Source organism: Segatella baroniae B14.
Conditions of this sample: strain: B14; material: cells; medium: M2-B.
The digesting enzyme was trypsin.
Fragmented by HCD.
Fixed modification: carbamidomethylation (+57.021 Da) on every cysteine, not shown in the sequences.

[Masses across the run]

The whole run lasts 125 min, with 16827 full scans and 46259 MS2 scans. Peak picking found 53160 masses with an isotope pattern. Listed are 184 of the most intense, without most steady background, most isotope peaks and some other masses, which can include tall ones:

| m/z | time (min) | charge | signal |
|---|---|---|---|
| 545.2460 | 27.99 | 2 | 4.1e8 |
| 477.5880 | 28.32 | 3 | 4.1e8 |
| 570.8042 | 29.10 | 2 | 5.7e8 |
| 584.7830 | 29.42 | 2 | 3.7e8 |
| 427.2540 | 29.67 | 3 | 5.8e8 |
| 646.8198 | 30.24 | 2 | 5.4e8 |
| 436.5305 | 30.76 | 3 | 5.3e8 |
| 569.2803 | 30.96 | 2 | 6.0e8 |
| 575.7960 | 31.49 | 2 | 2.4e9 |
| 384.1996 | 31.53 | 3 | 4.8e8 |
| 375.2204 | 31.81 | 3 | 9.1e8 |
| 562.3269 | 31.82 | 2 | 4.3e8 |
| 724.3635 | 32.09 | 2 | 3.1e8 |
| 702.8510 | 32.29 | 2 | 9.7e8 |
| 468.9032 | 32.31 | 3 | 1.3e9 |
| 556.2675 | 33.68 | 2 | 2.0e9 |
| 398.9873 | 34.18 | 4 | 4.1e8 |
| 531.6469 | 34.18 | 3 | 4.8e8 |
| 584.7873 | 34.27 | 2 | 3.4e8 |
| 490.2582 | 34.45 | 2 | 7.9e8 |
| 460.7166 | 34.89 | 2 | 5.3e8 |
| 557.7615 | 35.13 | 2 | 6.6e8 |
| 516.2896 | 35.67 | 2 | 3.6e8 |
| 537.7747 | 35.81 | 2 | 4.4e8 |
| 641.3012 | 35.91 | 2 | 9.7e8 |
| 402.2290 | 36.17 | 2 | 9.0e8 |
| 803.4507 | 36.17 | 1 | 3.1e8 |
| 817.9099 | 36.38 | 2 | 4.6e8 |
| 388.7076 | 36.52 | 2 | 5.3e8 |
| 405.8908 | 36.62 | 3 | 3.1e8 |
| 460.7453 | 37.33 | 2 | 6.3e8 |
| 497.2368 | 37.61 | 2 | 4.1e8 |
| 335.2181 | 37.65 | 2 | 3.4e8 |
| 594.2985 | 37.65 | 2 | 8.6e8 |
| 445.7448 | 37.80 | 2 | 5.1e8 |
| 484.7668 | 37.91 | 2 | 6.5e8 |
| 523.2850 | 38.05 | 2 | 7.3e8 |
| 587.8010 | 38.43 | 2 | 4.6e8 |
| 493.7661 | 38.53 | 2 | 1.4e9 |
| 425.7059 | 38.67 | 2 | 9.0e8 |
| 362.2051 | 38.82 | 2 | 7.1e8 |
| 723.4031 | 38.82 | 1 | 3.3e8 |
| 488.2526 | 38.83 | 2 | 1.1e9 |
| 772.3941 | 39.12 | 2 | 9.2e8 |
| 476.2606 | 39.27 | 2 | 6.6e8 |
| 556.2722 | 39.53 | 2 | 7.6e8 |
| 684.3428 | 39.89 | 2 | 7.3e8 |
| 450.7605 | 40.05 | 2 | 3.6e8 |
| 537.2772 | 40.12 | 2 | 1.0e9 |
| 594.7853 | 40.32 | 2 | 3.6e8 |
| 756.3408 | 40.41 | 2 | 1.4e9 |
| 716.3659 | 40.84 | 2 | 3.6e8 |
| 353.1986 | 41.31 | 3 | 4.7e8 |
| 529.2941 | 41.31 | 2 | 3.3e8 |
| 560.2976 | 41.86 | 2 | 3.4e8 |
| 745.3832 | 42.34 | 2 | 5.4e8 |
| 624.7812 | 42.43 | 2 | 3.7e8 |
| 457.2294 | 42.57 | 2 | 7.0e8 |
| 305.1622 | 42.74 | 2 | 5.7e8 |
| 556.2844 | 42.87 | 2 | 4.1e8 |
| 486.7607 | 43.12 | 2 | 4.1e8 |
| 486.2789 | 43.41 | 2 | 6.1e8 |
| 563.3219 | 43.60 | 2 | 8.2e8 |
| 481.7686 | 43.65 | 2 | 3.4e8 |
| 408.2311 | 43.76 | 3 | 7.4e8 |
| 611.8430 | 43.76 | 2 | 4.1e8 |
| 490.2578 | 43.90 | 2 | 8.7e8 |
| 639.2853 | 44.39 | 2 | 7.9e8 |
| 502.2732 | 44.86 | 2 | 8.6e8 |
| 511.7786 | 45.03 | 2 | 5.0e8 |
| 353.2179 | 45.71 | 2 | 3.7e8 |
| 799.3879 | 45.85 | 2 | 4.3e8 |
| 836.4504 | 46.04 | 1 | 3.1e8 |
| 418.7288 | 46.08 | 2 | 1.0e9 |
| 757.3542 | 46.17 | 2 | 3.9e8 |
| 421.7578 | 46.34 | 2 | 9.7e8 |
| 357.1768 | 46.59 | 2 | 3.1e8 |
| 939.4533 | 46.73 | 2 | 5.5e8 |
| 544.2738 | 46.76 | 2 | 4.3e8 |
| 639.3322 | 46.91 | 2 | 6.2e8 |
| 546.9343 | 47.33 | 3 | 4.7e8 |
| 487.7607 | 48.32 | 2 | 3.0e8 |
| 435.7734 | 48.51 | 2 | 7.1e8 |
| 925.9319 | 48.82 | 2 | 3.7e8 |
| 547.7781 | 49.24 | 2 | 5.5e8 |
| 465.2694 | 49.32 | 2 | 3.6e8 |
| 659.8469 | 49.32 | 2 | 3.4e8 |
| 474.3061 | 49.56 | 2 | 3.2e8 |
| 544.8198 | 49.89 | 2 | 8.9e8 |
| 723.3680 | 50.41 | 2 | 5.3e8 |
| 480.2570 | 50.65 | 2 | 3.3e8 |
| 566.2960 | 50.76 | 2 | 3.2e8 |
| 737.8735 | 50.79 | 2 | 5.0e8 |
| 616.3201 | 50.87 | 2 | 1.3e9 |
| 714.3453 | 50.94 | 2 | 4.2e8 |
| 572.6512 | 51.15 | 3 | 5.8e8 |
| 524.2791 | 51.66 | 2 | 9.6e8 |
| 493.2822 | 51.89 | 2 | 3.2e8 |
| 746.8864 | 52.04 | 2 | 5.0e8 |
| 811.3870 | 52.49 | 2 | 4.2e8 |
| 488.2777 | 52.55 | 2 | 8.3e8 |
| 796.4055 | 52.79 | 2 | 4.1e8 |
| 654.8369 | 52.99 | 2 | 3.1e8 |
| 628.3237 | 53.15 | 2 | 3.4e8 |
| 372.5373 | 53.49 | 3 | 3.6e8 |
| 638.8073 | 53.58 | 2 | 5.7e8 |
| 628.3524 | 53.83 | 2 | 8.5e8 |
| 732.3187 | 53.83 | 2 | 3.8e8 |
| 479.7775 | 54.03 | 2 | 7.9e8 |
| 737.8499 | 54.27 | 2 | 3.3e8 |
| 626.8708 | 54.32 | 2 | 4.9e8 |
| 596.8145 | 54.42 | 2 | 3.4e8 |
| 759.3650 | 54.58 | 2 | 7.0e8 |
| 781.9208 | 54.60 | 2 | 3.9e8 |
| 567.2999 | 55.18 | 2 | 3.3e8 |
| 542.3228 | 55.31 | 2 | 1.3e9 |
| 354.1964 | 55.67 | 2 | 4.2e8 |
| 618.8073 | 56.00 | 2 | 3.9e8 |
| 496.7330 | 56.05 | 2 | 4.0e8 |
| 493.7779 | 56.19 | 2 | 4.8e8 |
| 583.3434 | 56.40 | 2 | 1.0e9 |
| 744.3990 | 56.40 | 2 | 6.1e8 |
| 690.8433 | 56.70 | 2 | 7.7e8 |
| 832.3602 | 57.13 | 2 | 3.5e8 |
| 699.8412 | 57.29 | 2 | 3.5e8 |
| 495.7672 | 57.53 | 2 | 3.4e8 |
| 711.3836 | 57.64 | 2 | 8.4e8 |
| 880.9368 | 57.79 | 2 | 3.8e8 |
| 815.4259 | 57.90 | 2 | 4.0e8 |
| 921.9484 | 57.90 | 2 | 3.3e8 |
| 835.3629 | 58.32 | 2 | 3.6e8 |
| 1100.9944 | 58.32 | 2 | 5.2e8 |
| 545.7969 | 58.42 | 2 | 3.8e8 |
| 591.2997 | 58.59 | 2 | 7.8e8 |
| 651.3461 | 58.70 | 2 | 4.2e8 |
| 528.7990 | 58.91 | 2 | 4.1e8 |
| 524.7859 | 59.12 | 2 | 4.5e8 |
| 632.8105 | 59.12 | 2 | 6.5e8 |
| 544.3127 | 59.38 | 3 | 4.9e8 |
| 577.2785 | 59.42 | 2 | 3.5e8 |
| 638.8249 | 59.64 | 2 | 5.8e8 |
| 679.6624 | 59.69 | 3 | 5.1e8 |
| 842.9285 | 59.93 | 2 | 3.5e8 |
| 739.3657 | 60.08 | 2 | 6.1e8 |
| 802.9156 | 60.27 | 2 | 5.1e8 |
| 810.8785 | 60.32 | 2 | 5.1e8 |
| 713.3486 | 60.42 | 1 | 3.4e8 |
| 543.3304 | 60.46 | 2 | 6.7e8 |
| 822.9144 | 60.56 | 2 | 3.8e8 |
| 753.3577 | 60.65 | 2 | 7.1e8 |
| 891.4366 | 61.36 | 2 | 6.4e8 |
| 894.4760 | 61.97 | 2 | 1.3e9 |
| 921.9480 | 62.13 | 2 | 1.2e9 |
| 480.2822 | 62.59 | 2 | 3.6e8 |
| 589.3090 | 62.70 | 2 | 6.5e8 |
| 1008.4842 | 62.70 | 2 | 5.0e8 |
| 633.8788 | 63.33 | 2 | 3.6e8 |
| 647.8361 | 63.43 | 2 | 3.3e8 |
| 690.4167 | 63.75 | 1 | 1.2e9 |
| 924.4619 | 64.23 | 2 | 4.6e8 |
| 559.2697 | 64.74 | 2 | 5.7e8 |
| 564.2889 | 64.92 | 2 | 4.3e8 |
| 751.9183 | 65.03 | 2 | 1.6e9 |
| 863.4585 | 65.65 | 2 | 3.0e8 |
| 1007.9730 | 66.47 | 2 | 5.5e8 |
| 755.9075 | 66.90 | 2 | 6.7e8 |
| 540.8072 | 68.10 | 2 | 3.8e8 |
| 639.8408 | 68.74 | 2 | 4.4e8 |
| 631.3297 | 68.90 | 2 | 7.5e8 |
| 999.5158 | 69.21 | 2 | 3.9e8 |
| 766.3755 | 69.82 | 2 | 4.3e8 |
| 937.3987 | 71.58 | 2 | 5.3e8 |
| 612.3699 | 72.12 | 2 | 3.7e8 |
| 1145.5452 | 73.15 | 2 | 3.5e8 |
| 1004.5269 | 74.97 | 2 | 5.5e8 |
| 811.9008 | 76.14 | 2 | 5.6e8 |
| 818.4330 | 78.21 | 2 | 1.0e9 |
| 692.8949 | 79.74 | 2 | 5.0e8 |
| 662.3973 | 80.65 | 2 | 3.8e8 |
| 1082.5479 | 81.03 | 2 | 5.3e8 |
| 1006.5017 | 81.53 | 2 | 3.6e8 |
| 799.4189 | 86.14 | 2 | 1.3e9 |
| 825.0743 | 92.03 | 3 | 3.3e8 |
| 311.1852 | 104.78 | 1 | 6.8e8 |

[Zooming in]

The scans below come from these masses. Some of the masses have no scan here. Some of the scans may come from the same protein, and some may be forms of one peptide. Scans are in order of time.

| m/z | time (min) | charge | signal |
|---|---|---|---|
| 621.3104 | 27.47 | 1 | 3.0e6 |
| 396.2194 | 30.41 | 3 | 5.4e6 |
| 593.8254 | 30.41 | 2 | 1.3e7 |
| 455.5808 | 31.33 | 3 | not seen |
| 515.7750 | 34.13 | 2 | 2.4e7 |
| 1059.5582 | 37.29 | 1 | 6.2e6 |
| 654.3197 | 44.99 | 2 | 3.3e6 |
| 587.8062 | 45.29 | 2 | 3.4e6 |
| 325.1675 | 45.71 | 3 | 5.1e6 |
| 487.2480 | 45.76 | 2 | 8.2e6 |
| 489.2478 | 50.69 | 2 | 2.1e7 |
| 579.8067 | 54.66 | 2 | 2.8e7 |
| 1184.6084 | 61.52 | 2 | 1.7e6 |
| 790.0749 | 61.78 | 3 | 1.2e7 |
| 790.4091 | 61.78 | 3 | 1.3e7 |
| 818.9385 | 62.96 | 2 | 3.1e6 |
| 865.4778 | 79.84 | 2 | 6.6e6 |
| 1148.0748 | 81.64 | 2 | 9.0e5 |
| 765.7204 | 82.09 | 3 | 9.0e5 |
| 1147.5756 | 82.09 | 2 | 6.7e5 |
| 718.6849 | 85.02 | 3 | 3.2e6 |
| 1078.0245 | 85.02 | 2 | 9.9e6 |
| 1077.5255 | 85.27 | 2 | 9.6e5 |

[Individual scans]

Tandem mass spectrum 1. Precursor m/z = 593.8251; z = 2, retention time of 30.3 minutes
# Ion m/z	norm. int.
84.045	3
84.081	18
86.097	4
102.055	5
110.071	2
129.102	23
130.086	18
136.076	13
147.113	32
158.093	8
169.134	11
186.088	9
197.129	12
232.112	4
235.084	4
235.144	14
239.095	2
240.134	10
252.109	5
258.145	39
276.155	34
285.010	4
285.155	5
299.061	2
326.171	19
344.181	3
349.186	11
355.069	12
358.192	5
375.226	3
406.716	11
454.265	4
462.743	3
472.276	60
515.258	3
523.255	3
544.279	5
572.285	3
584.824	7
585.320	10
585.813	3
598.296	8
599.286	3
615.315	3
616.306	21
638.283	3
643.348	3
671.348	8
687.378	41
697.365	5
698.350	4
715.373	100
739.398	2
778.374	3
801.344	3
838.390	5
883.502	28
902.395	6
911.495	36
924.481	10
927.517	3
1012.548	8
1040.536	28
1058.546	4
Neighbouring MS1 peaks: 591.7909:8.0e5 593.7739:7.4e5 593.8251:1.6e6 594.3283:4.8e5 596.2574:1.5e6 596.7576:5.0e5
Peak assignments:
- imm E-H2O, 84.045
- imm K-NH3, 84.081
- imm E, 102.055
- y1-H2O, 129.102
- y1-NH3, 130.086
- y1, 147.113
- int. VP-CO, 169.134
- int. VP, 197.129
- y2-H2O, 258.145
- y2, 276.155
- int. PVE, 326.171
- b7-H2O²⁺, 349.186
- b7²⁺, 358.192
- y3, 375.226
- b8²⁺, 406.716
- y4-H2O, 454.265
- y4, 472.276
- b5, 515.258
- precursor-H2O²⁺, 584.824
- b6-H2O, 598.296
- b6, 616.306
- a7, 687.378
- b7-H2O, 697.365
- b7-NH3, 698.350
- b7, 715.373
- a9, 883.502
- b9, 911.495
- a10, 1012.548
- b10, 1040.536
Potential peptides:
1) RGETATVPVEK: confident
Source protein: Alpha-2-macroglobulin family N-region (PBR_0909, D8DVA9, Segatella baroniae)

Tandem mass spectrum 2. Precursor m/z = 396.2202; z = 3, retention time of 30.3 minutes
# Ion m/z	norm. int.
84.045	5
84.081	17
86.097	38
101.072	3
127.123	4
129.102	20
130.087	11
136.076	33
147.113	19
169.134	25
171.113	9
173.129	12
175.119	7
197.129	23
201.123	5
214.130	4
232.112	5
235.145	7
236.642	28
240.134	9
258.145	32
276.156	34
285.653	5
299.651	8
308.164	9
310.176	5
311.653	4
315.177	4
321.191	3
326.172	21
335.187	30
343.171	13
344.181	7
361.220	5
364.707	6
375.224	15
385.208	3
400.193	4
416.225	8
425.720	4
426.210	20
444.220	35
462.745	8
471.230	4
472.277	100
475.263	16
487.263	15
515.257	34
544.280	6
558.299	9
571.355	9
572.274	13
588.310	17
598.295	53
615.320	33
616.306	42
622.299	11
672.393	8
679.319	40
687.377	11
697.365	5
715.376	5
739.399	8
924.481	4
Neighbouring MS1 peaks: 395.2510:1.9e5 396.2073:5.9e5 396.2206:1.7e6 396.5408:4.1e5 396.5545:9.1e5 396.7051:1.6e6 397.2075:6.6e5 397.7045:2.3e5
The same neutral mass as scan 1, at another charge and at about the same time. Recurring here: that scan's b5, b6, b7, y1, y2, y3 and y4.
Peak assignments:
- imm E-H2O, 84.045
- imm K-NH3, 84.081
- y1-H2O, 129.102
- y1-NH3, 130.087
- y1, 147.113
- int. VP-CO, 169.134
- int. TV-CO, 173.129
- int. VP, 197.129
- int. TV, 201.123
- b2, 214.130
- y4²⁺, 236.642
- y2-H2O, 258.145
- y2, 276.156
- b6-H2O²⁺, 299.651
- a3, 315.177
- int. PVE, 326.172
- b3, 343.171
- y3, 375.224
- a4, 416.225
- b4-H2O, 426.210
- b4, 444.220
- y4, 472.277
- y9²⁺, 487.263
- b5, 515.257
- a6, 588.310
- b6-H2O, 598.295
- b6, 616.306
- y6, 672.393
- a7, 687.377
- b7-H2O, 697.365
- b7, 715.376
Potential peptides:
1) RGETATVPVEK: confident
Source protein: Alpha-2-macroglobulin family N-region (PBR_0909, D8DVA9, Segatella baroniae)
Likely also present: LGM(ox)NSVR (2+), giving b2 171.113, y1 175.119, y3 361.220, y4 475.263, y5 622.299, y6 679.319

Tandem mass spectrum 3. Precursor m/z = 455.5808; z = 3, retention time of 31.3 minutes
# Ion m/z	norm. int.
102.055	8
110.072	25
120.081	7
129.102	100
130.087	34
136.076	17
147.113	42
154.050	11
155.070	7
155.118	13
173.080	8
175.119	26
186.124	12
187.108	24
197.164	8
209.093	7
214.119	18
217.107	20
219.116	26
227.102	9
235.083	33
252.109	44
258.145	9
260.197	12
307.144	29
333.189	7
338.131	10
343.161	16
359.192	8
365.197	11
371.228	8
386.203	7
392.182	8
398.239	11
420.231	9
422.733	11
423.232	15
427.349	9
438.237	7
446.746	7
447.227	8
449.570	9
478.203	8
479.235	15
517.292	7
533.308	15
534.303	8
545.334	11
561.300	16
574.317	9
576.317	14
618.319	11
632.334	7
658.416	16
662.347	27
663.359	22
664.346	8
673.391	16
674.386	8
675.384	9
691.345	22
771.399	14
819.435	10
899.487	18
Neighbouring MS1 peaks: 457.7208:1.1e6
Peak assignments:
- y1-H2O, 129.102
- y1-NH3, 130.087
- y1, 147.113
- y2, 307.144
- y3, 420.231
- precursor-NH3³⁺, 449.570
- y9²⁺, 517.292
- y5, 576.317
- y11²⁺, 618.319
- b6, 673.391
- y6, 691.345
- y7, 819.435
Potential peptides:
1) KSDTIKDGVICK with an M+1 precursor: confident
Source protein: Alpha-2-macroglobulin family N-region (PBR_0909, D8DVA9, Segatella baroniae)

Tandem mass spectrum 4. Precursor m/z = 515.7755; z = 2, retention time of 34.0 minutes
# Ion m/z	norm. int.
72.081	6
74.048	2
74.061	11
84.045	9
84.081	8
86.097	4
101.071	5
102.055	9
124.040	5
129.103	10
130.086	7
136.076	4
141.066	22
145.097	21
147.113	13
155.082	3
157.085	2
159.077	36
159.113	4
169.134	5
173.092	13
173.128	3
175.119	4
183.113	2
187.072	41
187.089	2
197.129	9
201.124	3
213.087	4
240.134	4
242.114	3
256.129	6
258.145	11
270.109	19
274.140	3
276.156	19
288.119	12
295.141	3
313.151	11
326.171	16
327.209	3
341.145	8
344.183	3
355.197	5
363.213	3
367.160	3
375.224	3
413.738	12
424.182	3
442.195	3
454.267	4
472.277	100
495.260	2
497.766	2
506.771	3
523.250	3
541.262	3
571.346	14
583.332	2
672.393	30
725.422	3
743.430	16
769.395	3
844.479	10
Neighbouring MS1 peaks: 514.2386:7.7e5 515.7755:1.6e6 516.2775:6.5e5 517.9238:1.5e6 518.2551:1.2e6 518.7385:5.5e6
Relative to scan 1, this peptide measures about 156.10 Da lighter. Shared peaks include that scan's y1, y2, y3 and y4.
Peak assignments:
- imm V, 72.081
- imm T, 74.061
- imm E-H2O, 84.045
- imm K-NH3, 84.081
- imm E, 102.055
- y1-H2O, 129.103
- y1-NH3, 130.086
- int. TA-CO, 145.097
- y1, 147.113
- int. TA-H2O, 155.082
- a2, 159.077
- int. VP-CO, 169.134
- int. TA, 173.092
- int. TV-CO, 173.128
- int. TV-H2O, 183.113
- b2, 187.072
- int. VP, 197.129
- int. TV, 201.124
- int. TAT-H2O, 256.129
- y2-H2O, 258.145
- b3-H2O, 270.109
- int. TAT, 274.140
- y2, 276.156
- b3, 288.119
- int. PVE, 326.171
- b4-H2O, 341.145
- y7-H2O²⁺, 363.213
- y3, 375.224
- y8-H2O²⁺, 413.738
- b5-H2O, 442.195
- y4-H2O, 454.267
- y4, 472.277
- precursor-H2O²⁺, 506.771
- b6-H2O, 541.262
- y5, 571.346
- y6, 672.393
- y7-H2O, 725.422
- y7, 743.430
- y8, 844.479
Potential peptides:
1) GETATVPVEK: confident
Source protein: Alpha-2-macroglobulin family N-region (PBR_0909, D8DVA9, Segatella baroniae)

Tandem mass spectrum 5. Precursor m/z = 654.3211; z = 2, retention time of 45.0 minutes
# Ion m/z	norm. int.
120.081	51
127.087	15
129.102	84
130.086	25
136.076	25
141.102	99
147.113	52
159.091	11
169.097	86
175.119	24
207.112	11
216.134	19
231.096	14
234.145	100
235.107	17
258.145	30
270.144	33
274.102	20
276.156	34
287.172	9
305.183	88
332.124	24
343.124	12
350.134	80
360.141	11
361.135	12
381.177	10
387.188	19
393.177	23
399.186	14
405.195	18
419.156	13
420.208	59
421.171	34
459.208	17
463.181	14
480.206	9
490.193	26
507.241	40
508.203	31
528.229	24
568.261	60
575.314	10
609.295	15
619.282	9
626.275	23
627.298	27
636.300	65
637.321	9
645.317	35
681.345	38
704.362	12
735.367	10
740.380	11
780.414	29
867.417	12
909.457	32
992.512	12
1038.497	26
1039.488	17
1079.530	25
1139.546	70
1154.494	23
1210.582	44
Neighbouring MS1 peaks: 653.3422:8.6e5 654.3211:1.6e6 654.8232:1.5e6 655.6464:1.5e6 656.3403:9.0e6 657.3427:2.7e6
Peak assignments:
- y1-H2O, 129.102
- y1-NH3, 130.086
- imm Y, 136.076
- a2, 141.102
- y1, 147.113
- b2, 169.097
- int. TE, 231.096
- y2-H2O, 258.145
- b3, 270.144
- y2, 276.156
- int. TEE, 360.141
- b4-H2O, 381.177
- y3-H2O, 387.188
- b4, 399.186
- y3, 405.195
- int. TEEV, 459.208
- b5, 528.229
- y4, 568.261
- b6, 627.298
- precursor-H2O²⁺, 645.317
- y5, 681.345
- b7, 740.380
- y6, 780.414
- y7, 909.457
- y8, 1038.497
- y9, 1139.546
- y10, 1210.582
Potential peptides:
1) PATEEVIYEEK: confident
Source protein: Alpha-2-macroglobulin family N-region (PBR_0909, D8DVA9, Segatella baroniae)

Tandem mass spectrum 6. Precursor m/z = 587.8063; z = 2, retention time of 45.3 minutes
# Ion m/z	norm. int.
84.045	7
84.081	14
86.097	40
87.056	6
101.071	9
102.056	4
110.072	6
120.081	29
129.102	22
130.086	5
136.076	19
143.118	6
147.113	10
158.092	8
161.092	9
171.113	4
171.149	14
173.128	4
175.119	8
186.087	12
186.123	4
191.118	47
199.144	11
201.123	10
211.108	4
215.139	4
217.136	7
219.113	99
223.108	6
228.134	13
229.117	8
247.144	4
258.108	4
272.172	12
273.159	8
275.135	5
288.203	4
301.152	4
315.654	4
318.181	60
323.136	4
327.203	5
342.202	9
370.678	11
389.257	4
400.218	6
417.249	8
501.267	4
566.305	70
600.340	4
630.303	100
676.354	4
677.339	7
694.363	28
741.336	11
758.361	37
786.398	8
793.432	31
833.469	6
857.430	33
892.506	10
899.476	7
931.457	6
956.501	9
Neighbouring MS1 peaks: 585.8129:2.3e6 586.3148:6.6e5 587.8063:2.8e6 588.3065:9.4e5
Peak assignments:
- imm Q-NH3, 84.045
- imm N, 87.056
- imm Q, 101.071
- imm F, 120.081
- y1-NH3, 158.092
- int. VV-CO, 171.149
- y1, 175.119
- a2, 191.118
- int. VV, 199.144
- b2, 219.113
- int. VQ, 228.134
- int. FV, 247.144
- y2, 272.172
- y5²⁺, 315.654
- b3, 318.181
- int. VVQ, 327.203
- a4, 389.257
- b4, 417.249
- y5-CH4SO, 566.305
- y5, 630.303
- y6-CH4SO, 694.363
- y6-NH3, 741.336
- y6, 758.361
- y7-CH4SO, 793.432
- y7, 857.430
- y8, 956.501
Potential peptides:
1) AFVVQPNM(ox)PR: confident
Source protein: Alpha-2-macroglobulin family N-region (PBR_0909, D8DVA9, Segatella baroniae)

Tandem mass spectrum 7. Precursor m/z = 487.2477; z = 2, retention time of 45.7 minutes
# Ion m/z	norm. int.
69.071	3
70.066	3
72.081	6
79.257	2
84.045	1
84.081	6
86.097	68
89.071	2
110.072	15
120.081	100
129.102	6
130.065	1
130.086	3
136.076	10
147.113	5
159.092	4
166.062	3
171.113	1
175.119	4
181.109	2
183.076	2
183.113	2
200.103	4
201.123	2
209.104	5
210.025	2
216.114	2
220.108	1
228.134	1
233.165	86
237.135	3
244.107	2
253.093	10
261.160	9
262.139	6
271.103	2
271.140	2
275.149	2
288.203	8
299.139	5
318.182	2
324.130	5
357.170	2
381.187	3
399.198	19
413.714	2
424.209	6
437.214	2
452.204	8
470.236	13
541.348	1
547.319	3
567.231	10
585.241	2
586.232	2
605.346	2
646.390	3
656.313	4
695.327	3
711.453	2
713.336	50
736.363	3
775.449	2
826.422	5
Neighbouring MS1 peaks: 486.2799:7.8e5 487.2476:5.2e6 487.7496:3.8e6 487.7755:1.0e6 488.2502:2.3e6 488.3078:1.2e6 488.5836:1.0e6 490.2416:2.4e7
Peak assignments:
- imm K-NH3, 84.081
- imm L/I, 86.097
- imm H, 110.072
- imm F, 120.081
- y1-H2O, 129.102
- y1-NH3, 130.086
- y1, 147.113
- imm W, 159.092
- int. IG, 171.113
- int. AH-CO, 181.109
- int. AH, 209.104
- int. GW-CO, 216.114
- a2, 233.165
- int. GW, 244.107
- int. HD, 253.093
- b2, 261.160
- y2, 262.139
- b3, 318.182
- int. AHD, 324.130
- y6²⁺, 357.170
- y3-H2O, 381.187
- y3, 399.198
- y7²⁺, 413.714
- int. GWAH, 452.204
- y4, 470.236
- y5, 656.313
- y6-H2O, 695.327
- y6, 713.336
- y7, 826.422
Potential peptides:
1) FIGWAHDK: confident
Source protein: Alpha-2-macroglobulin family N-region (PBR_0909, D8DVA9, Segatella baroniae)

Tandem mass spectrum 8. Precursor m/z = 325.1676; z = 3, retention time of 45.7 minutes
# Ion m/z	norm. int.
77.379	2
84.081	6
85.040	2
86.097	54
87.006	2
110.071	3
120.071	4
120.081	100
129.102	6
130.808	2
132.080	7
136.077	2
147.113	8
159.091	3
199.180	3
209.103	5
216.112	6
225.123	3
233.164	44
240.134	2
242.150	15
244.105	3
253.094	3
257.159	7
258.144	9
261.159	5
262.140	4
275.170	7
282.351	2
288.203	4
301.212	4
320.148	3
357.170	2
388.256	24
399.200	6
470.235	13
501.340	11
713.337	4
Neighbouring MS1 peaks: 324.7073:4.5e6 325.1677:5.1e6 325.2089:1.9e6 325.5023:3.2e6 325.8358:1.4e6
The same neutral mass as scan 7, in a different charge state and at about the same time. Recurring here: that scan's b2, y1, y2, y3, y4, y6 and y6²⁺.
Peak assignments:
- imm K-NH3, 84.081
- imm L/I, 86.097
- imm H, 110.071
- imm F, 120.081
- y1-H2O, 129.102
- y1, 147.113
- imm W, 159.091
- int. AH, 209.103
- a2, 233.164
- int. HD, 253.094
- b2, 261.159
- y2, 262.140
- y5-NH3²⁺, 320.148
- y6²⁺, 357.170
- y3, 399.200
- y4, 470.235
- y6, 713.337
Potential peptides:
1) FIGWAHDK: confident
Source protein: Alpha-2-macroglobulin family N-region (PBR_0909, D8DVA9, Segatella baroniae)

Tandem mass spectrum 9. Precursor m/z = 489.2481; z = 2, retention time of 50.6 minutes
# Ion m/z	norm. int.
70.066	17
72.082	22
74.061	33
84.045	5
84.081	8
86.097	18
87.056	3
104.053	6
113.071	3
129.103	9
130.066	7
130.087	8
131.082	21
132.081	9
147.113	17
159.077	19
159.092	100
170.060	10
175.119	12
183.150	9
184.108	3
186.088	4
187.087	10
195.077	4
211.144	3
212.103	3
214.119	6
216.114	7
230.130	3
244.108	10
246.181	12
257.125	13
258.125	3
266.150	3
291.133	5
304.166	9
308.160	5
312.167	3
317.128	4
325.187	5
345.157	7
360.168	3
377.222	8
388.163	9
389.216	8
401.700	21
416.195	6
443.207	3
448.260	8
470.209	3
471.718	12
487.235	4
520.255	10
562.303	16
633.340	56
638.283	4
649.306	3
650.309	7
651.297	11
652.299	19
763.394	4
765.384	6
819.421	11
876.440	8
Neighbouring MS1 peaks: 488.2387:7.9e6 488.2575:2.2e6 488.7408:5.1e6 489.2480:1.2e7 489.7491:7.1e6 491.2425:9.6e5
Peak assignments:
- imm V, 72.082
- a1, 74.061
- imm K-NH3, 84.081
- imm N, 87.056
- imm M, 104.053
- y1-H2O, 129.103
- y1-NH3, 130.087
- a2, 131.082
- y1, 147.113
- b2, 159.077
- imm W, 159.092
- int. AN, 186.088
- int. GW-CO, 216.114
- int. WA-CO, 230.130
- int. GW, 244.108
- y2, 246.181
- int. ANA, 257.125
- int. WA, 258.125
- int. NAM, 317.128
- b3, 345.157
- y3, 377.222
- int. ANAM, 388.163
- y7-NH3²⁺, 401.700
- b4, 416.195
- int. WANA, 443.207
- y4, 448.260
- y5, 562.303
- y6, 633.340
- y7, 819.421
- y8, 876.440
Potential peptides:
1) TGWANAMVK: confident
Source protein: Alpha-2-macroglobulin family N-region (PBR_0909, D8DVA9, Segatella baroniae)
Likely also present: NPIMMVDR (2+), giving y1 175.119, b2 212.103, b3 325.187, y3 389.216, y4 520.255, y5 651.297

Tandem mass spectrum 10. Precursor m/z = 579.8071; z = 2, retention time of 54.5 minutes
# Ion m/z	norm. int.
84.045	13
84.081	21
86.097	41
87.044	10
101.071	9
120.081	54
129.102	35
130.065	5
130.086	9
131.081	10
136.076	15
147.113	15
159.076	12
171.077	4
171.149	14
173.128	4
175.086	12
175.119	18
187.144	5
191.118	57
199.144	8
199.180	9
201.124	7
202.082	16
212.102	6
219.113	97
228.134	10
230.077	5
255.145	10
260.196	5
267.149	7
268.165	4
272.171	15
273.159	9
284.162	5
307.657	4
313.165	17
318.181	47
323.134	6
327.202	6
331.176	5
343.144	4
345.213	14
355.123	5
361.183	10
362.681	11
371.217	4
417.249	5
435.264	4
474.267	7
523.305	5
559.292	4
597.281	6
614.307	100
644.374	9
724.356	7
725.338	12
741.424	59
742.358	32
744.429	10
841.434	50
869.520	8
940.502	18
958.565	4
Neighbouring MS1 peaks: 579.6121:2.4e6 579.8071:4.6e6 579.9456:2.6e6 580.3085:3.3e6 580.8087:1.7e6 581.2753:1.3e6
Against scan 6, the neutral mass is about 16.00 Da lighter. Recurring here: that scan's b2, b3, b4, y1 and y2. Moved by the same mass, divided by the ion's charge: scan 6's y5 to 614.307, y5²⁺ to 307.657, y7 to 841.434, y8 to 940.502.
Peak assignments:
- imm Q-NH3, 84.045
- imm Q, 101.071
- imm F, 120.081
- int. VV-CO, 171.149
- y1, 175.119
- a2, 191.118
- int. VV, 199.144
- int. PN, 212.102
- b2, 219.113
- int. VQ, 228.134
- y2-NH3, 255.145
- y2, 272.171
- y5²⁺, 307.657
- b3, 318.181
- int. VVQ, 327.202
- int. PNM, 343.144
- b4, 417.249
- int. FVVQ, 474.267
- y5-NH3, 597.281
- y5, 614.307
- y6-NH3, 725.338
- y7, 841.434
- y8, 940.502
Potential peptides:
1) AFVVQPNMPR: confident
Source protein: Alpha-2-macroglobulin family N-region (PBR_0909, D8DVA9, Segatella baroniae)

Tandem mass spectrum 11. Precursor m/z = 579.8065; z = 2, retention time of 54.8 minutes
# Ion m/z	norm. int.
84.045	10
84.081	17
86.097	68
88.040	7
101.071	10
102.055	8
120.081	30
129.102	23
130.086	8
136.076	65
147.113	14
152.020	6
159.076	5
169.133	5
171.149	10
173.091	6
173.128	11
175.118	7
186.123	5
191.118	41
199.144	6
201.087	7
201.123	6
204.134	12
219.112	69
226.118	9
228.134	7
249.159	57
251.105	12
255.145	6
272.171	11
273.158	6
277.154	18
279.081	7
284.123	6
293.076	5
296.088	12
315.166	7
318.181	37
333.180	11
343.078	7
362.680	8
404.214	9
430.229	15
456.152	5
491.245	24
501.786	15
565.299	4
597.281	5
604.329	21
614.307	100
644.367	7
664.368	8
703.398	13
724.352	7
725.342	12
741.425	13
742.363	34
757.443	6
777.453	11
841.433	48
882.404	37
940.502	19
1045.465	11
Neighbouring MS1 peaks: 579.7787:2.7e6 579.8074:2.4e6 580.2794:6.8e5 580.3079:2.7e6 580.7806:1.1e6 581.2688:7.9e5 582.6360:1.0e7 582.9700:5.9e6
Same precursor as scan 10 and at about the same time. Recurring here: scan 10's b2, b3, y1, y2, y5, y7 and y8.
Peak assignments:
- imm Q-NH3, 84.045
- imm Q, 101.071
- imm F, 120.081
- y1, 175.118
- a2, 191.118
- b2, 219.112
- y2-NH3, 255.145
- y2, 272.171
- b3, 318.181
- y5-NH3, 597.281
- y5, 614.307
- y6-NH3, 725.342
- y6, 742.363
- y7, 841.433
- y8, 940.502
Potential peptides:
1) AFVVQPNMPR: confident
Source protein: Alpha-2-macroglobulin family N-region (PBR_0909, D8DVA9, Segatella baroniae)

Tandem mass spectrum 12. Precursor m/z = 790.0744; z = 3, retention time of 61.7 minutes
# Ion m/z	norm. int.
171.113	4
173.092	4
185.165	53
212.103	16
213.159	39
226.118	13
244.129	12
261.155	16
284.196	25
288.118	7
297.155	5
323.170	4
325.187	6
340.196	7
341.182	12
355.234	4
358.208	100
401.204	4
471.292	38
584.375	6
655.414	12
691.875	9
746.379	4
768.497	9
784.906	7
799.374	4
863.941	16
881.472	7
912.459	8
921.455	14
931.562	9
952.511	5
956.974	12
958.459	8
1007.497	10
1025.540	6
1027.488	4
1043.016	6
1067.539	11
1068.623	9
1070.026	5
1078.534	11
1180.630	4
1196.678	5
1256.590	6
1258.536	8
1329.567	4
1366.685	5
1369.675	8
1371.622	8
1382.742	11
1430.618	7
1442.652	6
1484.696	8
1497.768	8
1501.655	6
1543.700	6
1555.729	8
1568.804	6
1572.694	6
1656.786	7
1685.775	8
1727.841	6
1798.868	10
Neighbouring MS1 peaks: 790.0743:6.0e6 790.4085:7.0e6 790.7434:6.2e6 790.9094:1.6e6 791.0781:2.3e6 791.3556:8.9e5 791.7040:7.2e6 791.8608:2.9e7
Peak assignments:
- int. VA, 171.113
- int. AT, 173.092
- a2, 185.165
- int. PN, 212.103
- b2, 213.159
- y2-NH3, 244.129
- y2, 261.155
- b3, 284.196
- int. TAD, 288.118
- int. LPN, 325.187
- y3-H2O, 340.196
- y3-NH3, 341.182
- b4, 355.234
- y3, 358.208
- y4, 471.292
- y5, 584.375
- y6, 655.414
- y12²⁺, 691.875
- y7, 768.497
- y14²⁺, 784.906
- y16²⁺, 863.941
- y17²⁺, 921.455
- y8, 931.562
- y18²⁺, 956.974
- y19²⁺, 1007.497
- y20²⁺, 1043.016
- y9, 1068.623
- y21-NH3²⁺, 1070.026
- y21²⁺, 1078.534
- y10, 1196.678
- y12, 1382.742
- y13, 1497.768
- y14, 1568.804
Potential peptides:
1) IVAATADGTADGEQHYLAILPNK: confident
Source protein: Alpha-2-macroglobulin family N-region (PBR_0909, D8DVA9, Segatella baroniae)
Likely also present: LTADIDAGYVSLTNK (2+), giving b4 401.204, y8 881.472, y9 952.511, y10 1067.539, y13 1366.685

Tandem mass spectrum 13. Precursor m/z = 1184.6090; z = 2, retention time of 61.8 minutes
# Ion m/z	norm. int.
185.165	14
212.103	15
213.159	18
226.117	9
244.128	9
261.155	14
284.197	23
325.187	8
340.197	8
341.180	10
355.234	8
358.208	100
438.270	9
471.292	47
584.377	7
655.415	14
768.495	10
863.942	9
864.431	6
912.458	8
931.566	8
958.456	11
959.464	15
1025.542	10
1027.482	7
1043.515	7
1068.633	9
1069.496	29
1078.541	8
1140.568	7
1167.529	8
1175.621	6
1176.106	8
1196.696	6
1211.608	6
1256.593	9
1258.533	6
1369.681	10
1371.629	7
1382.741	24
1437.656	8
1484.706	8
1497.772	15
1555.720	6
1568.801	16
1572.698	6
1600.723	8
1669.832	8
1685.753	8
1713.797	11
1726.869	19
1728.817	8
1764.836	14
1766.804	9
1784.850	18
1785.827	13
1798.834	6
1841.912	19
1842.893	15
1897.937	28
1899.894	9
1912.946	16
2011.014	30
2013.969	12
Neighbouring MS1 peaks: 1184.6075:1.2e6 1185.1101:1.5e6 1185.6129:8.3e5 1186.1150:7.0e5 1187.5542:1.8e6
The same neutral mass as scan 12, in a different charge state and at about the same time. Recurring here: that scan's y8, y9, y10, y12, y13, y14, y16²⁺ and y21²⁺.
Peak assignments:
- a2, 185.165
- int. PN, 212.103
- b2, 213.159
- y2-NH3, 244.128
- y2, 261.155
- b3, 284.197
- int. LPN, 325.187
- y3-H2O, 340.197
- y3-NH3, 341.180
- b4, 355.234
- y3, 358.208
- b5-H2O, 438.270
- y4, 471.292
- y5, 584.377
- y6, 655.415
- y7, 768.495
- y16²⁺, 863.942
- y17-H2O²⁺, 912.458
- y8, 931.566
- b12, 1043.515
- y9, 1068.633
- y21²⁺, 1078.541
- precursor-H2O²⁺, 1175.621
- precursor-NH3²⁺, 1176.106
- y10, 1196.696
- y12, 1382.741
- b15, 1437.656
- y13, 1497.772
- y14, 1568.801
- b16, 1600.723
- y15, 1669.832
- b17, 1713.797
- y16, 1726.869
- b18-H2O, 1766.804
- b18, 1784.850
- y17, 1841.912
- b19, 1897.937
- y18, 1912.946
- b20, 2011.014
- y19, 2013.969
Potential peptides:
1) IVAATADGTADGEQHYLAILPNK: confident
Source protein: Alpha-2-macroglobulin family N-region (PBR_0909, D8DVA9, Segatella baroniae)

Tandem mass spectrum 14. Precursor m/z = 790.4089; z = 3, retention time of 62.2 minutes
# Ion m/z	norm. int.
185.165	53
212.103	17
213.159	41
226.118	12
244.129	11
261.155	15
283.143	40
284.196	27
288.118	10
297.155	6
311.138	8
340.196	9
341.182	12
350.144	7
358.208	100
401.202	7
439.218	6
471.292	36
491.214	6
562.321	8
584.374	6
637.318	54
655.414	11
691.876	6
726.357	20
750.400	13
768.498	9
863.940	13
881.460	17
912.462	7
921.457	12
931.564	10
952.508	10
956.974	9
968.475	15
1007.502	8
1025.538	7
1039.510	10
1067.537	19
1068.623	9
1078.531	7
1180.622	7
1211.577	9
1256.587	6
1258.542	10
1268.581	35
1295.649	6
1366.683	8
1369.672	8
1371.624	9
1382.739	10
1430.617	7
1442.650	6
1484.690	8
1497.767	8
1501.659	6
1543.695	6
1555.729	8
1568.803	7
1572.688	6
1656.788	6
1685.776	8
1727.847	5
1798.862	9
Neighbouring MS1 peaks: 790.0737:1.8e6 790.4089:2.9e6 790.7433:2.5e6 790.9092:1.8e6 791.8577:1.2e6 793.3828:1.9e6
Peak assignments:
- a2, 185.165
- int. PN, 212.103
- b2, 213.159
- y2-NH3, 244.129
- y2, 261.155
- b3, 284.196
- int. TAD, 288.118
- y3-H2O, 340.196
- y3-NH3, 341.182
- y3, 358.208
- y4, 471.292
- y5, 584.374
- y6, 655.414
- y12²⁺, 691.876
- y7, 768.498
- y16²⁺, 863.940
- y17²⁺, 921.457
- y8, 931.564
- y18²⁺, 956.974
- b11-H2O, 968.475
- y19²⁺, 1007.502
- y9, 1068.623
- y21²⁺, 1078.531
- y12, 1382.739
- y13, 1497.767
- y14, 1568.803
Potential peptides:
1) IVAATADGTADGEQHYLAILPNK with an M+1 precursor: confident
Source protein: Alpha-2-macroglobulin family N-region (PBR_0909, D8DVA9, Segatella baroniae)

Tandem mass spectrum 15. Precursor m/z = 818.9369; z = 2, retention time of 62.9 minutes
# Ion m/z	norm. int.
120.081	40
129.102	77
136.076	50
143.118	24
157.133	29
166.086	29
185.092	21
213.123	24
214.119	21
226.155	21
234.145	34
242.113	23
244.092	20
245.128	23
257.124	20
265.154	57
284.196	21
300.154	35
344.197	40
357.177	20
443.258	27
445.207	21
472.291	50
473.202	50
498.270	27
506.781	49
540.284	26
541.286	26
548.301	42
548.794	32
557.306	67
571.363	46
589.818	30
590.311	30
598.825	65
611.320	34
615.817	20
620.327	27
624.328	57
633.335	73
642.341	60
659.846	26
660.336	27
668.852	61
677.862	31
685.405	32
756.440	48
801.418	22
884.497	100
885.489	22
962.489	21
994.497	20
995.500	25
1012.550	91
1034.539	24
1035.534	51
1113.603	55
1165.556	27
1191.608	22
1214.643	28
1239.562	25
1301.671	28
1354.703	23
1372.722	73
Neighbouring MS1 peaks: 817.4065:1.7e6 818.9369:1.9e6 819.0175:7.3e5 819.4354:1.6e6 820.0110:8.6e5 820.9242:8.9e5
Peak assignments:
- imm F, 120.081
- y1, 166.086
- int. VN, 214.119
- b2, 226.155
- int. PF, 245.128
- int. QQ, 257.124
- y2, 265.154
- int. PFV, 344.197
- b4, 472.291
- b9-NH3²⁺, 498.270
- b9²⁺, 506.781
- b10-H2O²⁺, 548.301
- b10-NH3²⁺, 548.794
- b10²⁺, 557.306
- b5, 571.363
- b11-H2O²⁺, 598.825
- b12-H2O²⁺, 642.341
- b13-H2O²⁺, 677.862
- b6, 685.405
- b7, 756.440
- b8, 884.497
- b9, 1012.550
- b10, 1113.603
- b11, 1214.643
- b13-H2O, 1354.703
- b13, 1372.722
Potential peptides:
1) KPFVVNAQQTTSAVF: confident
Source protein: Alpha-2-macroglobulin family N-region (PBR_0909, D8DVA9, Segatella baroniae)

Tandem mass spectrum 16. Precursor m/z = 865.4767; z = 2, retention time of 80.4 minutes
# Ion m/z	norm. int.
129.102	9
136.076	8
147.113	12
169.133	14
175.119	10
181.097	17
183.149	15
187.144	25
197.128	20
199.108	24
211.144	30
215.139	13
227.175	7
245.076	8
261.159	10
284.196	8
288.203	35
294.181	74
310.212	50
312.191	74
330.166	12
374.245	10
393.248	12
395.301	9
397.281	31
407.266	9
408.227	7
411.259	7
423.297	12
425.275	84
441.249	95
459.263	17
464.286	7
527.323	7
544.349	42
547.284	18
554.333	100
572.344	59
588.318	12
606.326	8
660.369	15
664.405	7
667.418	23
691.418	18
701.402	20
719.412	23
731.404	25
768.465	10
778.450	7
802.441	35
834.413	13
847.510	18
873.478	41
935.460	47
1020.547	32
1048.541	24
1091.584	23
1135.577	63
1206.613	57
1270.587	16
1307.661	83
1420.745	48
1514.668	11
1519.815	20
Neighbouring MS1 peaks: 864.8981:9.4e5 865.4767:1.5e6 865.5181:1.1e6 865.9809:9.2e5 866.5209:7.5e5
Peak assignments:
- y1, 175.119
- a2, 183.149
- b2, 211.144
- y2, 288.203
- b3, 310.212
- a4, 395.301
- int. PVLT, 411.259
- b4, 423.297
- b7-H2O, 664.405
- y7, 834.413
- y8, 935.460
- y9, 1048.541
- y10, 1135.577
- y11, 1206.613
- y12, 1307.661
- y13, 1420.745
- y14, 1519.815
Potential peptides:
1) LPVLTASITNAETMLR: confident
Source protein: Alpha-2-macroglobulin family N-region (PBR_0909, D8DVA9, Segatella baroniae)

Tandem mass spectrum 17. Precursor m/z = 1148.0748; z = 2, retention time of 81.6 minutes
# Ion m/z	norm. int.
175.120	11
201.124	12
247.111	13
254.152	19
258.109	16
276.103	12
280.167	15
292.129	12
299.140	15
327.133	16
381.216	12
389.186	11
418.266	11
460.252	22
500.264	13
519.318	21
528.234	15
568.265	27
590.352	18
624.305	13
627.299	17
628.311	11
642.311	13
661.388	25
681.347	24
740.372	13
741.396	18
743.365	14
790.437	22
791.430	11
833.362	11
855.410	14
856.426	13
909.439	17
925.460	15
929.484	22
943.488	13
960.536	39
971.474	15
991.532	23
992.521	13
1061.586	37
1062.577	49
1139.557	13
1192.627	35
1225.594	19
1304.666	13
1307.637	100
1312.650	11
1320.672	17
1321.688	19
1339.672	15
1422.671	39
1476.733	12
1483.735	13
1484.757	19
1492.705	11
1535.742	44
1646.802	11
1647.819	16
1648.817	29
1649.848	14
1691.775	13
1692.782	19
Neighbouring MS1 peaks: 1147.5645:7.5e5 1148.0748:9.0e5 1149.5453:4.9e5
Peak assignments:
- b3-H2O, 254.152
- int. M(ox)QL, 389.186
- int. PATEE, 528.234
- y4, 568.265
- int. PATEEV, 627.299
- b6-H2O, 628.311
- y5, 681.347
- b7-H2O, 741.396
- y7, 909.439
- y9, 1139.557
- y11, 1307.637
- y12, 1422.671
- y13, 1535.742
- y14, 1648.817
Potential peptides:
1) GTIVM(ox)QLLDPATEEVIYEEK with an M+1 precursor: fairly confident
Source protein: Alpha-2-macroglobulin family N-region (PBR_0909, D8DVA9, Segatella baroniae)

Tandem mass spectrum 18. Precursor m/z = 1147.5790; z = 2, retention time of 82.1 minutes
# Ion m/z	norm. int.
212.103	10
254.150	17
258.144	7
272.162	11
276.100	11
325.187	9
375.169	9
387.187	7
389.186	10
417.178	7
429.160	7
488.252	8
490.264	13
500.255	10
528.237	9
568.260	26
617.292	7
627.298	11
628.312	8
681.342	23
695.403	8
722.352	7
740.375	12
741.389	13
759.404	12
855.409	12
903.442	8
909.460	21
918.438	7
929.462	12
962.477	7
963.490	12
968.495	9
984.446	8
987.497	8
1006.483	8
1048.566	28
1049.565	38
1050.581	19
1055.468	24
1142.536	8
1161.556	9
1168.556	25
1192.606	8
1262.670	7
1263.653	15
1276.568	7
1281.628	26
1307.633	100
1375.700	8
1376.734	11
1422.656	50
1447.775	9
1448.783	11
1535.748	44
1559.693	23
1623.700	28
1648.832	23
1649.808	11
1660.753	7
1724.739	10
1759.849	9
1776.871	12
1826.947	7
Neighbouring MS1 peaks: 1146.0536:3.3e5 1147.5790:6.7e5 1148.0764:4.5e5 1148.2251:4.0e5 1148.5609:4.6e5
Compared with scan 5, the neutral mass is about 986.52 Da heavier. The peaks in common include scan 5's y4, y5 and y7.
Peak assignments:
- b3-H2O, 254.150
- y2-H2O, 258.144
- b3, 272.162
- int. M(ox)Q, 276.100
- int. VM(ox)Q, 375.169
- y3-H2O, 387.187
- int. M(ox)QL, 389.186
- int. IVM(ox)Q, 488.252
- b5-H2O, 500.255
- y4, 568.260
- int. PATEEV, 627.298
- b6-H2O, 628.312
- y5, 681.342
- b7-CH4SO, 695.403
- b7-H2O, 741.389
- b7, 759.404
- y7, 909.460
- y16²⁺, 962.477
- y11, 1307.633
- y12, 1422.656
- y13, 1535.748
- y14, 1648.832
- y15-NH3, 1759.849
- y15, 1776.871
Potential peptides:
1) GTIVM(ox)QLLDPATEEVIYEEK: confident
Source protein: Alpha-2-macroglobulin family N-region (PBR_0909, D8DVA9, Segatella baroniae)
Likely also present: LHPDYEASAAIIPNLLTPEEM(ox)DNAVTMLSDR (3+), giving y4 490.264, y6 722.352, b9 984.446, b11 1168.556, y14 1623.700, y15 1724.739

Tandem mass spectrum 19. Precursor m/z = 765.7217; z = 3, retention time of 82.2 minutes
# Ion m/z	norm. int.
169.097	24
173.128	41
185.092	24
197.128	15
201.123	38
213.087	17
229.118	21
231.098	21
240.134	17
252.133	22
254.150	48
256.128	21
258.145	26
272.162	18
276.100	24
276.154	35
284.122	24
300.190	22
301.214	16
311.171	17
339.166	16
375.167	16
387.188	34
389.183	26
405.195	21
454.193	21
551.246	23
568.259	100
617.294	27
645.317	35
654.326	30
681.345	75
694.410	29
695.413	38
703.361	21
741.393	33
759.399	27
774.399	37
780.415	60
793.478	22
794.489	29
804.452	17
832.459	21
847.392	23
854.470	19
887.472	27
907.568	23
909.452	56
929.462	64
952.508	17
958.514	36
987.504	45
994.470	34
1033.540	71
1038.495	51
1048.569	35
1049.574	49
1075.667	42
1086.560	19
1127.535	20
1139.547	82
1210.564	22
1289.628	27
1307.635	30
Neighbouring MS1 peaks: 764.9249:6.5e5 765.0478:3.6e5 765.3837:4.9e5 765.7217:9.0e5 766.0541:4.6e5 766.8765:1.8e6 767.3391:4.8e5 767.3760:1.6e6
Peak assignments:
- int. PA, 169.097
- int. DP-CO, 185.092
- int. LD-CO, 201.123
- int. DP, 213.087
- int. LD, 229.118
- int. TE, 231.098
- b3-H2O, 254.150
- y2-H2O, 258.145
- b3, 272.162
- int. M(ox)Q, 276.100
- y2, 276.154
- int. DPA, 284.122
- int. VM(ox)Q, 375.167
- y3-H2O, 387.188
- int. M(ox)QL, 389.183
- y3, 405.195
- y4, 568.259
- y11-H2O²⁺, 645.317
- y11²⁺, 654.326
- y5, 681.345
- b7-H2O, 741.393
- b7, 759.399
- y6, 780.415
- b8-H2O, 854.470
- y7, 909.452
- b9, 987.504
- y8, 1038.495
- y9, 1139.547
- y10, 1210.564
- y11-H2O, 1289.628
- y11, 1307.635
Potential peptides:
1) GTIVM(ox)QLLDPATEEVIYEEK with an M+1 precursor: confident
Source protein: Alpha-2-macroglobulin family N-region (PBR_0909, D8DVA9, Segatella baroniae)

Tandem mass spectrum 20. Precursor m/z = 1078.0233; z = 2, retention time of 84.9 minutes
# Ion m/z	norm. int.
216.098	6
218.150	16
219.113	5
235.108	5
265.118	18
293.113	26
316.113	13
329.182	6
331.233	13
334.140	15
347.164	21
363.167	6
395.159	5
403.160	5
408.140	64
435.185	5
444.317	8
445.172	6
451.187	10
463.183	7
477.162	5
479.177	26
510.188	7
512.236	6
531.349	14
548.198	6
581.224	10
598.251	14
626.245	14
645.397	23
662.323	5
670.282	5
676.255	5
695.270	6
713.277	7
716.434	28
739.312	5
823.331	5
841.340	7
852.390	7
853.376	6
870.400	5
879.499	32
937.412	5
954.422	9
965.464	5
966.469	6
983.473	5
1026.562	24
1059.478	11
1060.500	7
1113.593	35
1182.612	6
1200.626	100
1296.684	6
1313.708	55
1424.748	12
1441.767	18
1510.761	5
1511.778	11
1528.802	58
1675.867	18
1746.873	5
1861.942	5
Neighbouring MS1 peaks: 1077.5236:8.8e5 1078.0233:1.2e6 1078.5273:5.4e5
Peak assignments:
- int. SQ, 216.098
- y2, 218.150
- int. AF, 219.113
- int. FS, 235.108
- a2, 265.118
- b2, 293.113
- int. EDA, 316.113
- int. SQL, 329.182
- y3, 331.233
- int. DAF, 334.140
- int. FSQ, 363.167
- b3, 408.140
- y4, 444.317
- int. EDAF, 463.183
- b4, 479.177
- y5, 531.349
- a5, 598.251
- b5, 626.245
- y6, 645.397
- b6-H2O, 695.270
- b6, 713.277
- y7, 716.434
- b7-H2O, 823.331
- b7, 841.340
- y8, 879.499
- b8, 954.422
- y9, 1026.562
- y10, 1113.593
- y11-H2O, 1182.612
- y11, 1200.626
- y12-NH3, 1296.684
- y12, 1313.708
- y13-NH3, 1424.748
- y13, 1441.767
- y14-NH3, 1511.778
- y14, 1528.802
- y15, 1675.867
- y17, 1861.942
Potential peptides:
1) YEDAFSQLSSFYANSLIAK with an M+1 precursor: confident
Source protein: Alpha-2-macroglobulin family N-region (PBR_0909, D8DVA9, Segatella baroniae)

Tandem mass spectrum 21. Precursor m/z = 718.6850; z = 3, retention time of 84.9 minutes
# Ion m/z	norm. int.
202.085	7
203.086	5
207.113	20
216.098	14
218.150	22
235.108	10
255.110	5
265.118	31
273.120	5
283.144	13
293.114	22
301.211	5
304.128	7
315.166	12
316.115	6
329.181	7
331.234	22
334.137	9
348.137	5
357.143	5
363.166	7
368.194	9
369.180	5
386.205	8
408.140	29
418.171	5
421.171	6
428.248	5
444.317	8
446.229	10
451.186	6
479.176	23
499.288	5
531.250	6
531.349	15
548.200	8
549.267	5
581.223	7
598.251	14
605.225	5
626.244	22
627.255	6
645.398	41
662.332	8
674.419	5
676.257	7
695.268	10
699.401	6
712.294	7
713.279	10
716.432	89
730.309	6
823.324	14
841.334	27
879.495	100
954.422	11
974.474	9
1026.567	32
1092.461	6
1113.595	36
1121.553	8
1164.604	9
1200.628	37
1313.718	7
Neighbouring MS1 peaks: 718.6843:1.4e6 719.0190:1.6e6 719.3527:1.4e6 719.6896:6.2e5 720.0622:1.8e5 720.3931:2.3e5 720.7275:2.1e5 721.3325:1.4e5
Peak assignments:
- int. FS-CO, 207.113
- int. SQ, 216.098
- y2, 218.150
- int. FS, 235.108
- int. ANS-H2O, 255.110
- a2, 265.118
- int. ANS, 273.120
- b2, 293.114
- int. NSL, 315.166
- int. EDA, 316.115
- int. SQL, 329.181
- y3, 331.234
- int. DAF, 334.137
- int. FSQ, 363.166
- int. ANSL, 386.205
- b3, 408.140
- int. DAFS, 421.171
- int. NSLI, 428.248
- y4, 444.317
- a4, 451.186
- b4, 479.176
- y5, 531.349
- a5, 598.251
- b5, 626.244
- y6, 645.398
- b6-H2O, 695.268
- y7-NH3, 699.401
- b6, 713.279
- y7, 716.432
- b7-H2O, 823.324
- b7, 841.334
- y8, 879.495
- b8, 954.422
- y9, 1026.567
- y10, 1113.595
- y11, 1200.628
- y12, 1313.718
Potential peptides:
1) YEDAFSQLSSFYANSLIAK: confident
Source protein: Alpha-2-macroglobulin family N-region (PBR_0909, D8DVA9, Segatella baroniae)

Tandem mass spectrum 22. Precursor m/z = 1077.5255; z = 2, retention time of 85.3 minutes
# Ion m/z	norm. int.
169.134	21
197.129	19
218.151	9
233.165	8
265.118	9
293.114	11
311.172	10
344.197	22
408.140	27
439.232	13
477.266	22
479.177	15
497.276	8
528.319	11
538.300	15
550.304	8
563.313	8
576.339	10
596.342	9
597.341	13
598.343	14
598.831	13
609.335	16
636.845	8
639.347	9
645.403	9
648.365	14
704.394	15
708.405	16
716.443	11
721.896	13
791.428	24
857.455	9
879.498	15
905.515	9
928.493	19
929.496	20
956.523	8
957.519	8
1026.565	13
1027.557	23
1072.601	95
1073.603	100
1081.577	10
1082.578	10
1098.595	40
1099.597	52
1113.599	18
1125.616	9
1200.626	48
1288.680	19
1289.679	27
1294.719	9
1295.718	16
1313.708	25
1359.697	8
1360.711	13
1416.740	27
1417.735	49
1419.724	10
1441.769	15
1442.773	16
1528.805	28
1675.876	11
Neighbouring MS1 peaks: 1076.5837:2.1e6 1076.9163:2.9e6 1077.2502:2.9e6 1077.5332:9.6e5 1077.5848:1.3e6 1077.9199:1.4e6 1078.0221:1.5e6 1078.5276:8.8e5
The same neutral mass as scan 21, at another charge and at about the same time. Recurring here: scan 21's y2, y6, y7, y8, y9, y10, y11 and y12.
Peak assignments:
- y2, 218.151
- a2, 265.118
- b2, 293.114
- b3, 408.140
- b4, 479.177
- y6, 645.403
- y12-H2O²⁺, 648.365
- y7, 716.443
- y8, 879.498
- y9, 1026.565
- y10, 1113.599
- y11, 1200.626
- y12-H2O, 1295.718
- y12, 1313.708
- y13, 1441.769
- y13+i, 1442.773
- y14, 1528.805
- y15, 1675.876
Potential peptides:
1) YEDAFSQLSSFYANSLIAK: confident
Source protein: Alpha-2-macroglobulin family N-region (PBR_0909, D8DVA9, Segatella baroniae)

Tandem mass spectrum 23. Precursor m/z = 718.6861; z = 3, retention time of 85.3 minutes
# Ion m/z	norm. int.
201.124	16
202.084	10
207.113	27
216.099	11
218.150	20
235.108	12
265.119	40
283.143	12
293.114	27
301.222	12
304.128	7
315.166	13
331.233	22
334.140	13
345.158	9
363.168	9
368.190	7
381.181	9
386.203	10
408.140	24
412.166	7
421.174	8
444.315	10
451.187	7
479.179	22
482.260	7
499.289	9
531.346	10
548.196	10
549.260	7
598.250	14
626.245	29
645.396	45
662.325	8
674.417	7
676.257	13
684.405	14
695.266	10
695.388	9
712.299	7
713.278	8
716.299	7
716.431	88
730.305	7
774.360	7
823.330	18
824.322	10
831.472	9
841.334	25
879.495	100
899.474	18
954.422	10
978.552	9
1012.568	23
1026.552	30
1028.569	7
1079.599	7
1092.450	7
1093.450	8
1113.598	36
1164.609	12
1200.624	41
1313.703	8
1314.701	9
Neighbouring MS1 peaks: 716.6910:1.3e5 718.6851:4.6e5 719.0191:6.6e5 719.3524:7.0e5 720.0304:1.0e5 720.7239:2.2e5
The same neutral mass as scan 22, in a different charge state and at about the same time. Recurring here: scan 22's y2, y6, y7, y8, y9, y10, y11 and y12.
Peak assignments:
- y2-NH3, 201.124
- int. FS-CO, 207.113
- int. SQ, 216.099
- y2, 218.150
- int. FS, 235.108
- a2, 265.119
- b2, 293.114
- int. NSL, 315.166
- y3, 331.233
- int. DAF, 334.140
- int. FSQ-H2O, 345.158
- int. FSQ, 363.168
- int. ANSL, 386.203
- b3, 408.140
- int. DAFS, 421.174
- y4, 444.315
- b4, 479.179
- y5, 531.346
- a5, 598.250
- b5, 626.245
- y6, 645.396
- b6-H2O, 695.266
- b6, 713.278
- y7, 716.431
- b7-H2O, 823.330
- b7-NH3, 824.322
- b7, 841.334
- y8, 879.495
- b8, 954.422
- y9, 1026.552
- y10, 1113.598
- y11, 1200.624
- y12, 1313.703
- y12+i, 1314.701
Potential peptides:
1) YEDAFSQLSSFYANSLIAK: confident
Source protein: Alpha-2-macroglobulin family N-region (PBR_0909, D8DVA9, Segatella baroniae)

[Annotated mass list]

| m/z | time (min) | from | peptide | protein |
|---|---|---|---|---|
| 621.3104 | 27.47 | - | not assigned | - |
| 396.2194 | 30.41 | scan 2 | RGETATVPVEK | Alpha-2-macroglobulin family N-region (D8DVA9) |
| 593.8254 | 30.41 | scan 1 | RGETATVPVEK | Alpha-2-macroglobulin family N-region (D8DVA9) |
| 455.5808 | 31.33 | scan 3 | KSDTIKDGVICK with an M+1 precursor | Alpha-2-macroglobulin family N-region (D8DVA9) |
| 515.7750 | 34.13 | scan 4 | GETATVPVEK | Alpha-2-macroglobulin family N-region (D8DVA9) |
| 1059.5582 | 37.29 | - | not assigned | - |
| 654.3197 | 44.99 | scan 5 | PATEEVIYEEK | Alpha-2-macroglobulin family N-region (D8DVA9) |
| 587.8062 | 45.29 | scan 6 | AFVVQPNM(ox)PR | Alpha-2-macroglobulin family N-region (D8DVA9) |
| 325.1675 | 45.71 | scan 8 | FIGWAHDK | Alpha-2-macroglobulin family N-region (D8DVA9) |
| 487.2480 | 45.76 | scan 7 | FIGWAHDK | Alpha-2-macroglobulin family N-region (D8DVA9) |
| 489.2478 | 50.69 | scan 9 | TGWANAMVK | Alpha-2-macroglobulin family N-region (D8DVA9) |
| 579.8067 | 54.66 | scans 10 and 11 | AFVVQPNMPR | Alpha-2-macroglobulin family N-region (D8DVA9) |
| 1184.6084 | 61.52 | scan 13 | IVAATADGTADGEQHYLAILPNK | Alpha-2-macroglobulin family N-region (D8DVA9) |
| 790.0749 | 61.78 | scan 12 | IVAATADGTADGEQHYLAILPNK | Alpha-2-macroglobulin family N-region (D8DVA9) |
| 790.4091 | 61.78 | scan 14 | IVAATADGTADGEQHYLAILPNK with an M+1 precursor | Alpha-2-macroglobulin family N-region (D8DVA9) |
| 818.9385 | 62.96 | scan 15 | KPFVVNAQQTTSAVF | Alpha-2-macroglobulin family N-region (D8DVA9) |
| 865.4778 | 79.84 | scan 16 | LPVLTASITNAETMLR | Alpha-2-macroglobulin family N-region (D8DVA9) |
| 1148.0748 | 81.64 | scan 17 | GTIVM(ox)QLLDPATEEVIYEEK with an M+1 precursor | Alpha-2-macroglobulin family N-region (D8DVA9) |
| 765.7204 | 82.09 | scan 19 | GTIVM(ox)QLLDPATEEVIYEEK with an M+1 precursor | Alpha-2-macroglobulin family N-region (D8DVA9) |
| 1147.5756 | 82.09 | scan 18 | GTIVM(ox)QLLDPATEEVIYEEK | Alpha-2-macroglobulin family N-region (D8DVA9) |
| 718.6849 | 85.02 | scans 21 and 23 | YEDAFSQLSSFYANSLIAK | Alpha-2-macroglobulin family N-region (D8DVA9) |
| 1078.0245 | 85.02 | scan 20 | YEDAFSQLSSFYANSLIAK with an M+1 precursor | Alpha-2-macroglobulin family N-region (D8DVA9) |
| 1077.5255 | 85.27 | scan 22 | YEDAFSQLSSFYANSLIAK | Alpha-2-macroglobulin family N-region (D8DVA9) |

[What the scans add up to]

- Scans 1, 2, 3, 4, 5, 6, 7, 8, 9, 10, 11, 12, 13, 14, 15, 16, 17, 18, 19, 20, 21, 22 and 23: 12 peptides of Alpha-2-macroglobulin family N-region (PBR_0909, D8DVA9, Segatella baroniae). These scans cover residues 1203-1210, 1214-1222, 1226-1235, 1259-1293, 1299-1333, 1346-1356, 1391-1409 and 1489-1504 of its 1899 residues.